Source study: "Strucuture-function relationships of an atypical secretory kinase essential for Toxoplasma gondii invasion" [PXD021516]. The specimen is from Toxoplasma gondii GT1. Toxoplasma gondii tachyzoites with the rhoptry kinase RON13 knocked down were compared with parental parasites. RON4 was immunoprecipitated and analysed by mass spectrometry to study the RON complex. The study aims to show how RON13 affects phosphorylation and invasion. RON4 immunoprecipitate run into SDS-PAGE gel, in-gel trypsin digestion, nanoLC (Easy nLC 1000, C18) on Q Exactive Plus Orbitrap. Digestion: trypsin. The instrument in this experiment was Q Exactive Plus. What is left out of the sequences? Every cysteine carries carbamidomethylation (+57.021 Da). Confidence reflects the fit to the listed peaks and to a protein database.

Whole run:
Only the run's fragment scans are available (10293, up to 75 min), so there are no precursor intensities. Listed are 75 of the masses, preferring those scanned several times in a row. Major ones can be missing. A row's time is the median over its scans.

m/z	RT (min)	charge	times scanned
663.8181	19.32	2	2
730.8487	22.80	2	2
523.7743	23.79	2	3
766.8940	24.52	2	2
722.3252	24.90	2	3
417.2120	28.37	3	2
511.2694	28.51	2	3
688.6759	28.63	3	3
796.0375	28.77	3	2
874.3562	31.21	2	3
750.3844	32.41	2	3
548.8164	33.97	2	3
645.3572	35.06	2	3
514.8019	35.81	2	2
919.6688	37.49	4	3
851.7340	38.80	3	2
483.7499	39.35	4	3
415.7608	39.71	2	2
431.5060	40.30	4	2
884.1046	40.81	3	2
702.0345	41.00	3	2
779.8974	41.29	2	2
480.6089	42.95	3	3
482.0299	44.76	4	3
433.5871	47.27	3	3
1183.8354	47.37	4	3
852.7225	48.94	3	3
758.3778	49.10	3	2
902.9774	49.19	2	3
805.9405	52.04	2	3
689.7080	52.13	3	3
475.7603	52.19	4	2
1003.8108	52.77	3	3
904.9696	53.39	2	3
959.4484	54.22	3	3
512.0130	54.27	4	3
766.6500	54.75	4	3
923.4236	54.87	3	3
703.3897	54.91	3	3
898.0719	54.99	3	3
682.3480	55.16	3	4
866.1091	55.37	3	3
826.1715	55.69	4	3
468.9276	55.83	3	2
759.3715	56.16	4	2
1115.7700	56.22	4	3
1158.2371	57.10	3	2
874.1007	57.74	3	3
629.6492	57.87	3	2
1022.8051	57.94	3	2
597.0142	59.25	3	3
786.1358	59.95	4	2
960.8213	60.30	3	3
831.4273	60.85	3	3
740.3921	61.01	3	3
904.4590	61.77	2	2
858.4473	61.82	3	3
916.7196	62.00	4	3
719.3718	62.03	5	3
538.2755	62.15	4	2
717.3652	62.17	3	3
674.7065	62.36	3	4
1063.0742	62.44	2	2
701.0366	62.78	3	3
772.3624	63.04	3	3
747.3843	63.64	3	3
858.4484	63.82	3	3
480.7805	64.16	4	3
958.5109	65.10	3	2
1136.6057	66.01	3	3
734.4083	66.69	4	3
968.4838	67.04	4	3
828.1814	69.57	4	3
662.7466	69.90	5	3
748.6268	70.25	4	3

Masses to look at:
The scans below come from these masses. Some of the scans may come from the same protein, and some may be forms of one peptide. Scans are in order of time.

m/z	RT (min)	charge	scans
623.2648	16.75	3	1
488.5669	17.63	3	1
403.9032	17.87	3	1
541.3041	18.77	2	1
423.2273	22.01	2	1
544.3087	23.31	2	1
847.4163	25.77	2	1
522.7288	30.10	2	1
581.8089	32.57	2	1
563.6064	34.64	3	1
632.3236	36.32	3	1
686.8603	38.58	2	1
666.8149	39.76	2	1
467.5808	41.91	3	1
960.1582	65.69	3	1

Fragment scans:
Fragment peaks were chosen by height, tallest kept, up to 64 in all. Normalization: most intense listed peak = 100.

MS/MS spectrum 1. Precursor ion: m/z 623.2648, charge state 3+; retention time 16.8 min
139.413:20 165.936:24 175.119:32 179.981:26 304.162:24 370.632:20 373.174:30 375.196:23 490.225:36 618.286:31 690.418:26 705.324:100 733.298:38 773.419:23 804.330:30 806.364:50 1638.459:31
Top candidate: DKESSADAEETSQDAER
Confidence in the match: almost certain
Source protein: Uncharacterized protein (TGGT1_213010, S7UP45)
Explained peaks:
175.119 y_1
304.162 y_2
373.174 b_3
375.196 y_3
490.225 y_4
618.286 y_5
705.324 y_6
733.298 b_7
804.330 b_8
806.364 y_7

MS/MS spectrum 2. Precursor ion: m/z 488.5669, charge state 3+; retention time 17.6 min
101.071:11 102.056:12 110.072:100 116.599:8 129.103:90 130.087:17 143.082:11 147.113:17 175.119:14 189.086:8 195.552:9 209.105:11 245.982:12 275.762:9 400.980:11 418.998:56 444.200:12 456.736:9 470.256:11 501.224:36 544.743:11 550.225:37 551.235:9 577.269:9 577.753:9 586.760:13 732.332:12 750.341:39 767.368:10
Top candidate: DRDYLSHNSTQK
Confidence in the match: almost certain
Source protein: Trehalose-phosphatase (TGGT1_297720, S7VZF6)
Explained peaks:
101.071 Q immonium
110.072 H immonium
129.103 y_1-H2O
130.087 y_1-NH3
147.113 y_1
189.086 int ST
444.200 b_7(2+)
501.224 b_8(2+)
544.743 b_9(2+)
550.225 b_4
732.332 b_6-H2O
750.341 b_6

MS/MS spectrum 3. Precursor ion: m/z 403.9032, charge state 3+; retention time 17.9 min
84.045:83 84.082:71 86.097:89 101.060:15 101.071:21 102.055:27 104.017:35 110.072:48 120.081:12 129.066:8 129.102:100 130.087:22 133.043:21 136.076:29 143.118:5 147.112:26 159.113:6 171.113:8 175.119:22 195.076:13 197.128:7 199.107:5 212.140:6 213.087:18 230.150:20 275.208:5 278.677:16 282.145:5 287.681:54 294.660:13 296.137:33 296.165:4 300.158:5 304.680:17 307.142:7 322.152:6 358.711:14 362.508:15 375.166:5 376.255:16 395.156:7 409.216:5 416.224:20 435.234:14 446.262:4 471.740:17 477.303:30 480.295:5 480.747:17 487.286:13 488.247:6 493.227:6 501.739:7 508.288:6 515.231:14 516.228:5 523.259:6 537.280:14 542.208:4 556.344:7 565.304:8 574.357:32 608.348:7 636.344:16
Top candidate: GTHIVGAPTTKK
Confidence in the match: almost certain
Source protein: Small ribosomal subunit protein uS5 (TGGT1_305520, A0A125YUG2)
Explained peaks:
84.082 K-NH3 immonium
86.097 L/I immonium
110.072 H immonium
129.102 y_1-H2O
130.087 y_1-NH3
147.112 y_1
230.150 y_4-H2O(2+)
275.208 y_2
278.677 y_5-H2O(2+)
287.681 y_5(2+)
296.137 b_3
376.255 y_3
409.216 b_4
477.303 y_4
480.295 a_5
508.288 b_5
556.344 y_5-H2O
565.304 b_6
574.357 y_5
608.348 a_7
636.344 b_7

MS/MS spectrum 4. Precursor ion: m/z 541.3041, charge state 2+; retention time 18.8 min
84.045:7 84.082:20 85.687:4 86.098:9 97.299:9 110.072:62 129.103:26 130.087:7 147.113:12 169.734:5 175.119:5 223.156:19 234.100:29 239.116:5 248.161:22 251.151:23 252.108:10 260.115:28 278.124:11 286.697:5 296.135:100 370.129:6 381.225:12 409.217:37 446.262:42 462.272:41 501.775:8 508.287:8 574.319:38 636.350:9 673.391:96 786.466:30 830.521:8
Against scan 3, the neutral mass is about 128.09 Da lighter. Shared peaks include scan 3's b_3, b_4, b_5, b_7 and y_1. Moved by the same mass: that scan's y_3 to 248.161 (y_2 here), y_5 to 446.262 (y_4 here).
Top candidate: GTHIVGAPTTK
Confidence in the match: almost certain
Source protein: Small ribosomal subunit protein uS5 (TGGT1_305520, A0A125YUG2)
Explained peaks:
84.082 K-NH3 immonium
86.098 L/I immonium
110.072 H immonium
129.103 y_1-H2O
130.087 y_1-NH3
147.113 y_1
223.156 int HI-CO
239.116 int TH
248.161 y_2
251.151 int HI
278.124 b_3-H2O
296.135 b_3
381.225 a_4
409.217 b_4
446.262 y_4
462.272 y_9(2+)
508.287 b_5
574.319 y_6
636.350 b_7
673.391 y_7
786.466 y_8

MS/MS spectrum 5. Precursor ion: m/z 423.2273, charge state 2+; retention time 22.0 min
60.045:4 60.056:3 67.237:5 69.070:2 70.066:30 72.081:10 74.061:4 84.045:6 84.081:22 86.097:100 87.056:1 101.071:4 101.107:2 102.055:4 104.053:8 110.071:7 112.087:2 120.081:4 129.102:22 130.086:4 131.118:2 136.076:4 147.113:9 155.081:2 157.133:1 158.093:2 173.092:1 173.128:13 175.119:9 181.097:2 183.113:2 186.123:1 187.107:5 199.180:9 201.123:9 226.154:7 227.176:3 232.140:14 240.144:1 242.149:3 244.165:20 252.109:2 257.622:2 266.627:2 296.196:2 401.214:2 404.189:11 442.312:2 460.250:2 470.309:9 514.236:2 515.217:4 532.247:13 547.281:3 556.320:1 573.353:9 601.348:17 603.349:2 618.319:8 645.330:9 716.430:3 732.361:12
Top candidate: ISIQGDGR
Confidence in the match: almost certain
Source protein: Putative ClpB (TGGT1_275690, S7UMM6)
Explained peaks:
60.045 S immonium
84.045 Q-NH3 immonium
86.097 L/I immonium
101.071 Q immonium
112.087 R-NH3 immonium
158.093 y_1-NH3
173.128 a_2
175.119 y_1
183.113 b_2-H2O
201.123 b_2
232.140 y_2
242.149 int IQ
257.622 y_5-H2O(2+)
266.627 y_5(2+)
296.196 b_3-H2O
404.189 y_4
514.236 y_5-H2O
515.217 y_5-NH3
532.247 y_5
645.330 y_6
732.361 y_7

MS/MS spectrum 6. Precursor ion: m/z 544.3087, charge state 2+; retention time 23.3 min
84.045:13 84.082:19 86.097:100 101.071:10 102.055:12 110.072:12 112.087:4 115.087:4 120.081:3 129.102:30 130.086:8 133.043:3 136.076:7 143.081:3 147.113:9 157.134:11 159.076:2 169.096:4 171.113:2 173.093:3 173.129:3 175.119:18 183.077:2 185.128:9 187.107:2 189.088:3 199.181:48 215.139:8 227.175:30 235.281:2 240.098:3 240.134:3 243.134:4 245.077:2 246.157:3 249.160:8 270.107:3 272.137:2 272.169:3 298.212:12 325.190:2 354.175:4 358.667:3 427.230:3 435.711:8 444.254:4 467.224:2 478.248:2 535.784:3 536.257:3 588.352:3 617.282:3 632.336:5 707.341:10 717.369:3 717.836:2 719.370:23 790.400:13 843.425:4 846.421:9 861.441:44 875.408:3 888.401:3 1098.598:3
Top candidate: ILAASSTPTAR
Confidence in the match: almost certain
Source protein: Uncharacterized protein (TGGT1_257030, S7UZ65)
Explained peaks:
86.097 L/I immonium
112.087 R-NH3 immonium
115.087 int AA-CO
143.081 int AA
157.134 int LA-CO
159.076 int AS
173.093 int TA
175.119 y_1
185.128 int LA
189.088 int ST
199.181 a_2
227.175 b_2
246.157 y_2
298.212 b_3
427.230 y_4-NH3
444.254 y_4
632.336 y_6
719.370 y_7
790.400 y_8
843.425 y_9-H2O
861.441 y_9

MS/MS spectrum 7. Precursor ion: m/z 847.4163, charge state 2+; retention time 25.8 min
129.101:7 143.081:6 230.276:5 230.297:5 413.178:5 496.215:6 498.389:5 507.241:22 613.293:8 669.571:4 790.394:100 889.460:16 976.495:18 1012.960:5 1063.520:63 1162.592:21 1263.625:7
Top candidate: AAGSGSTVSSVPSVSSGEK
Confidence in the match: highly likely
Source protein: DnaJ domain-containing protein (TGGT1_226068, S7W5E1)
Explained peaks:
129.101 y_1-H2O
143.081 b_2
413.178 b_6-H2O
507.241 y_5
613.293 b_8-H2O
790.394 y_8
889.460 y_9
976.495 y_10
1063.520 y_11
1162.592 y_12
1263.625 y_13

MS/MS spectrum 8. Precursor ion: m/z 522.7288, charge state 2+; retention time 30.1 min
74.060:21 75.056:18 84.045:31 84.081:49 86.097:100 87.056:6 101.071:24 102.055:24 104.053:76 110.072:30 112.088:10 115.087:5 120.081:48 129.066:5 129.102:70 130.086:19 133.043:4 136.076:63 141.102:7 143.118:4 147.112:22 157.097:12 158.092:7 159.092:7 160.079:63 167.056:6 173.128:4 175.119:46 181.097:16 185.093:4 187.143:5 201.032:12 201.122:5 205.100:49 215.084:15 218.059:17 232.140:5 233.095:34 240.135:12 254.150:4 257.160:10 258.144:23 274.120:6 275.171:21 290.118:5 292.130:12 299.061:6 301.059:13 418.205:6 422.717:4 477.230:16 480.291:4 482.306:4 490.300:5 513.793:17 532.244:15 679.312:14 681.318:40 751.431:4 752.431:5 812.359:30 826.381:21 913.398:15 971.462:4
Top candidate: MTMGFSDQK
Confidence in the match: almost certain
Source protein: Putative ClpB (TGGT1_275690, S7UMM6)
Explained peaks:
74.060 T immonium
84.045 Q-NH3 immonium
84.081 K-NH3 immonium
101.071 Q immonium
104.053 M immonium
120.081 F immonium
129.102 y_1-H2O
130.086 y_1-NH3
147.112 y_1
205.100 a_2
215.084 b_2-H2O
233.095 b_2
257.160 y_2-H2O
258.144 y_2-NH3
274.120 int GFS-H2O
275.171 y_2
290.118 int TMG
292.130 int GFS
477.230 y_4
681.318 y_6
812.359 y_7
913.398 y_8

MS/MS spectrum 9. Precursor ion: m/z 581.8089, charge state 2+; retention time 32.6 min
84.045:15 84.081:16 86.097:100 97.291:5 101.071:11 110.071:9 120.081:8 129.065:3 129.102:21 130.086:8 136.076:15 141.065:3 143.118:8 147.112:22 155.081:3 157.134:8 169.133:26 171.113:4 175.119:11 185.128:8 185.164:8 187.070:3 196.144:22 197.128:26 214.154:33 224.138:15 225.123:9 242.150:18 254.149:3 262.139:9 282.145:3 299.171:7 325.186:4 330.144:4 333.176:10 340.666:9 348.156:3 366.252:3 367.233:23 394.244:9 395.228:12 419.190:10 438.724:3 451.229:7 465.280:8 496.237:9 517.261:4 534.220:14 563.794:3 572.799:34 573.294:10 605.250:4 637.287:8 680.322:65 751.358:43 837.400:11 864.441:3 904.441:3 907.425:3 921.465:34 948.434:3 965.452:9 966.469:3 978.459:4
Top candidate: QLGLAPSYADK
Confidence in the match: almost certain
Source protein: Calmodulin (TGGT1_257680, A0A125YYD3)
Explained peaks:
84.045 Q-NH3 immonium
84.081 K-NH3 immonium
86.097 L/I immonium
101.071 a_1
129.102 y_1-H2O
130.086 y_1-NH3
136.076 Y immonium
143.118 int LG-CO
147.112 y_1
157.134 int LA-CO
171.113 int LG
185.128 int LA
187.070 int AD
214.154 a_2
224.138 b_2-H2O
225.123 b_2-NH3
242.150 b_2
262.139 y_2
282.145 b_3-NH3
299.171 b_3
330.144 int PSY-H2O
333.176 y_3
340.666 y_6(2+)
348.156 int PSY
394.244 b_4-H2O
395.228 b_4-NH3
419.190 int APSY
465.280 b_5-H2O
496.237 y_4
534.220 int PSYAD
572.799 parent-H2O(2+)
573.294 parent-NH3(2+)
680.322 y_6
751.358 y_7
864.441 y_8
904.441 y_9-NH3
921.465 y_9

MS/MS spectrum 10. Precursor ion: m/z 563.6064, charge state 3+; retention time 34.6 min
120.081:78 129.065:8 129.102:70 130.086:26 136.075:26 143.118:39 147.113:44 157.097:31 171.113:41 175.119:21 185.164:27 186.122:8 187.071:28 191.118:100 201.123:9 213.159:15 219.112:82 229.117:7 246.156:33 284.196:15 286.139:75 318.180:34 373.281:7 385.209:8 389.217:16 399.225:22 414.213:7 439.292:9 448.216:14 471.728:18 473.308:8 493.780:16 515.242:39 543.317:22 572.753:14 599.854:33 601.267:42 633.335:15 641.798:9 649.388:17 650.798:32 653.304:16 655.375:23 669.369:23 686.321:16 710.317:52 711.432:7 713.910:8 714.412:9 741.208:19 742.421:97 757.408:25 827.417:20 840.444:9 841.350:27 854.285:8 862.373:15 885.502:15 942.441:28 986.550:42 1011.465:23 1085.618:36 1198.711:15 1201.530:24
Top candidate: AFVAVGDSN(+0.98)GHCGLGVK
Confidence in the match: almost certain
Source protein: Small ribosomal subunit protein uS5 (TGGT1_305520, A0A125YUG2)
Explained peaks:
120.081 F immonium
129.102 y_1-H2O
130.086 y_1-NH3
147.113 y_1
191.118 a_2
219.112 b_2
318.180 b_3
389.217 b_4
414.213 y_8(2+)
471.728 y_9(2+)
473.308 y_5
515.242 y_10(2+)
572.753 y_11(2+)
601.267 y_12(2+)
633.335 y_6
641.798 y_13-H2O(2+)
650.798 y_13(2+)
686.321 y_14(2+)
827.417 y_8
942.441 y_9
1011.465 y_10-H2O
1201.530 y_12

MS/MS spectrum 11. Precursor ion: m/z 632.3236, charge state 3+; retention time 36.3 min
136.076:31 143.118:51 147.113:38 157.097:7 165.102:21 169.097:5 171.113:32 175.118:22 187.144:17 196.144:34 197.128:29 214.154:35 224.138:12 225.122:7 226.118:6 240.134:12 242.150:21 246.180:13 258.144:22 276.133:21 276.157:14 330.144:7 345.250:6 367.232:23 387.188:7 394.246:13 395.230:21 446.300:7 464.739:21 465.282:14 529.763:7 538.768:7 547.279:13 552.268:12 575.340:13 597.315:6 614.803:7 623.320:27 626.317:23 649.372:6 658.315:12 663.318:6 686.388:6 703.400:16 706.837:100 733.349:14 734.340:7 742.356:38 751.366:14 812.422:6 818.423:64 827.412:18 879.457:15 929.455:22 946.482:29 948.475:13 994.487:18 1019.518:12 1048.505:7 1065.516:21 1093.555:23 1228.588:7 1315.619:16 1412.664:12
Against scan 9, the neutral mass is about 732.35 Da heavier. Recurring here: scan 9's b_2 and y_1. Moved by the same mass, divided by the ion's charge: scan 9's y_2 to 994.487 (y_8 here), y_3 to 1065.516 (y_9 here), y_4 to 1228.588 (y_10 here), y_6 to 1412.664 (y_12 here), y_6(2+) to 706.837 (y_12(2+) here).
Top candidate: QLGLAPSYADKQAFEEK
Confidence in the match: almost certain
Source protein: Calmodulin (TGGT1_257680, A0A125YYD3)
Explained peaks:
136.076 Y immonium
143.118 int LG-CO
147.113 y_1
169.097 int AP
171.113 int LG
214.154 a_2
224.138 b_2-H2O
225.122 b_2-NH3
242.150 b_2
258.144 y_2-H2O
276.157 y_2
387.188 y_3-H2O
394.246 b_4-H2O
395.230 b_4-NH3
465.282 b_5-H2O
552.268 y_4
614.803 y_10(2+)
626.317 parent-H2O(3+)
649.372 b_7-H2O
658.315 y_11(2+)
706.837 y_12(2+)
733.349 y_6-H2O
734.340 y_6-NH3
742.356 y_13(2+)
751.366 y_6
812.422 b_8-H2O
827.412 y_15(2+)
879.457 y_7
994.487 y_8
1048.505 y_9-NH3
1065.516 y_9
1228.588 y_10
1315.619 y_11
1412.664 y_12

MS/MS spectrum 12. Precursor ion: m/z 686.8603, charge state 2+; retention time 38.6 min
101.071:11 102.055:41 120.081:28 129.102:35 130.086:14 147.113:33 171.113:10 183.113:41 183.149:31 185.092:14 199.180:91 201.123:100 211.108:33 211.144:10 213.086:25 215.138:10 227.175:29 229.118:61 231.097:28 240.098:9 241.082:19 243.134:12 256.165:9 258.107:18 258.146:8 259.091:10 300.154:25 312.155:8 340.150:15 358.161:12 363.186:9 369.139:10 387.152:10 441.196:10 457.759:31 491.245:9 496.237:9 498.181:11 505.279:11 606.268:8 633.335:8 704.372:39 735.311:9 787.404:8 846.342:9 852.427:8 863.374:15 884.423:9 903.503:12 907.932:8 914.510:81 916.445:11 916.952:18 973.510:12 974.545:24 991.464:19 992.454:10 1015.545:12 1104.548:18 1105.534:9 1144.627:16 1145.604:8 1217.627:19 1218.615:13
Top candidate: EVETPIAQNMLK
Confidence in the match: almost certain
Source protein: Putative ClpB (TGGT1_275690, S7UMM6)
Explained peaks:
101.071 Q immonium
102.055 a_1
129.102 y_1-H2O
130.086 y_1-NH3
147.113 y_1
201.123 a_2
211.108 b_2-H2O
229.118 b_2
340.150 b_3-H2O
358.161 b_3
441.196 b_4-H2O
457.759 y_8(2+)
505.279 y_4
633.335 y_5
704.372 y_6
914.510 y_8
1015.545 y_9
Probable second peptide in the scan: LLEEEQVLLKQEDQSEK [z=3] - b_2 227.175, y_3 363.186, y_4 491.245, y_5 606.268, y_6 735.311, y_7 863.374, y_8 991.464, y_9 1104.548, y_10 1217.627

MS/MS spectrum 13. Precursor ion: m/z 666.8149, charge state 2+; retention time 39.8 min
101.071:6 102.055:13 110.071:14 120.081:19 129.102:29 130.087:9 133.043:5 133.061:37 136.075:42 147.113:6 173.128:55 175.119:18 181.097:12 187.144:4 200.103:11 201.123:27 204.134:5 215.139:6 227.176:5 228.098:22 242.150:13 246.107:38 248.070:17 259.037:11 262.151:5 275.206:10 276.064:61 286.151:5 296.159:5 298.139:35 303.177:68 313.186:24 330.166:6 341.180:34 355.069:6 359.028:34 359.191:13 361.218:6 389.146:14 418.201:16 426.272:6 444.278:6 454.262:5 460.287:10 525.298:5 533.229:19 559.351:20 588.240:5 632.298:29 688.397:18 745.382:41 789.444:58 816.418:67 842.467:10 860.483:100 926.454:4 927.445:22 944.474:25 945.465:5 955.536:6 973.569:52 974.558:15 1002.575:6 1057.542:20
Top candidate: DCLQALVDDQR
Confidence in the match: almost certain
Source protein: Trehalose-phosphatase (TGGT1_297720, S7VZF6)
Explained peaks:
101.071 Q immonium
133.043 C(cam) immonium
175.119 y_1
248.070 a_2
276.064 b_2
286.151 y_2-NH3
303.177 y_2
313.186 int LQA
389.146 b_3
418.201 y_3
426.272 int LQAL
533.229 y_4
588.240 b_5
632.298 y_5
745.382 y_6
816.418 y_7
927.445 y_8-NH3
944.474 y_8

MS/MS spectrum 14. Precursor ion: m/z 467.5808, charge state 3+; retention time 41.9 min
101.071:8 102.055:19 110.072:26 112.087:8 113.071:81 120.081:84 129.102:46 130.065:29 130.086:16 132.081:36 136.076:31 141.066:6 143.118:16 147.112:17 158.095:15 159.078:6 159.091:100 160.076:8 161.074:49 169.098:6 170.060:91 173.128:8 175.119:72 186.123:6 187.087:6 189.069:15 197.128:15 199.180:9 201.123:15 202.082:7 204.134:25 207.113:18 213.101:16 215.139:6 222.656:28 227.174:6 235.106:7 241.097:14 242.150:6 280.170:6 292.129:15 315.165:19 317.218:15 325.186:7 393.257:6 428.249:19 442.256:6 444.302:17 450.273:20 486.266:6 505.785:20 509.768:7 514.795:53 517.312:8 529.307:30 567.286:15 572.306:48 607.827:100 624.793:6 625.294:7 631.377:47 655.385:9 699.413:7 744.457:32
Top candidate: WADENILDLRR
Confidence in the match: almost certain
Source protein: Trehalose-phosphatase (TGGT1_297720, S7VZF6)
Explained peaks:
102.055 E immonium
112.087 R-NH3 immonium
158.095 y_1-NH3
159.091 W immonium
175.119 y_1
222.656 y_3(2+)
280.170 y_4(2+)
393.257 y_6(2+)
444.302 y_3
450.273 y_7(2+)
505.785 y_8-H2O(2+)
514.795 y_8(2+)
572.306 y_9(2+)
607.827 y_10(2+)
655.385 y_5-NH3

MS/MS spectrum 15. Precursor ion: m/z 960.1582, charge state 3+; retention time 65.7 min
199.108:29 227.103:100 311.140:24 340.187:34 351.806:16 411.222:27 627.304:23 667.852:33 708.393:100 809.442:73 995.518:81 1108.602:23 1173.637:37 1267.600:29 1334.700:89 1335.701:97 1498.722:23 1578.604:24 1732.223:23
Top candidate: ALFDALSQTYGYLTPELWTPTVYTK
Confidence in the match: highly likely
Source protein: Small ribosomal subunit protein uS5 (TGGT1_305520, A0A125YUG2)
Explained peaks:
199.108 int TP
227.103 int PE
340.187 int PEL
411.222 y_3
667.852 y_11(2+)
708.393 y_6
809.442 y_7
995.518 y_8
1108.602 y_9
1334.700 y_11
1335.701 y_11+i

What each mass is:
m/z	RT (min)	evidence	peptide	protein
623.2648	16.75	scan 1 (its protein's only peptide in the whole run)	DKESSADAEETSQDAER	Uncharacterized protein (S7UP45) (rests on one peptide)
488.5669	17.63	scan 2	DRDYLSHNSTQK	Trehalose-phosphatase (S7VZF6)
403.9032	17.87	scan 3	GTHIVGAPTTKK	Small ribosomal subunit protein uS5 (A0A125YUG2)
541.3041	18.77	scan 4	GTHIVGAPTTK	Small ribosomal subunit protein uS5 (A0A125YUG2)
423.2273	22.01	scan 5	ISIQGDGR	Putative ClpB (S7UMM6)
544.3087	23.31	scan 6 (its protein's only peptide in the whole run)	ILAASSTPTAR	Uncharacterized protein (S7UZ65) (rests on one peptide)
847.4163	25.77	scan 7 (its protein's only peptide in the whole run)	AAGSGSTVSSVPSVSSGEK	DnaJ domain-containing protein (S7W5E1) (rests on one peptide)
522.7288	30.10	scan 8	MTMGFSDQK	Putative ClpB (S7UMM6)
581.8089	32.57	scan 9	QLGLAPSYADK	Calmodulin (A0A125YYD3)
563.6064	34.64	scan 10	AFVAVGDSN(+0.98)GHCGLGVK	Small ribosomal subunit protein uS5 (A0A125YUG2)
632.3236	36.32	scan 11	QLGLAPSYADKQAFEEK	Calmodulin (A0A125YYD3)
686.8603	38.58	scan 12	EVETPIAQNMLK	Putative ClpB (S7UMM6)
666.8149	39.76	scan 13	DCLQALVDDQR	Trehalose-phosphatase (S7VZF6)
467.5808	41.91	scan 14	WADENILDLRR	Trehalose-phosphatase (S7VZF6)
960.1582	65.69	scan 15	ALFDALSQTYGYLTPELWTPTVYTK	Small ribosomal subunit protein uS5 (A0A125YUG2)

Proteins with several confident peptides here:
- Scans 2, 13 and 14: 3 peptides of Trehalose-phosphatase (TGGT1_297720, S7VZF6). These scans cover residues 707-729 and 813-823 of its 1222 residues.
- Scans 3, 4, 10 and 15: 4 peptides of Small ribosomal subunit protein uS5 (TGGT1_305520, A0A125YUG2). These scans cover residues 108-124, 183-194 and 221-245 of its 269 residues.
- Scans 5, 8 and 12: 3 peptides of Putative ClpB (TGGT1_275690, S7UMM6). These scans cover residues 219-227, 576-583 and 983-994 of its 1022 residues.
- Scans 9 and 11: 2 peptides of Calmodulin (TGGT1_257680, A0A125YYD3). These scans cover residues 107-123 of its 213 residues.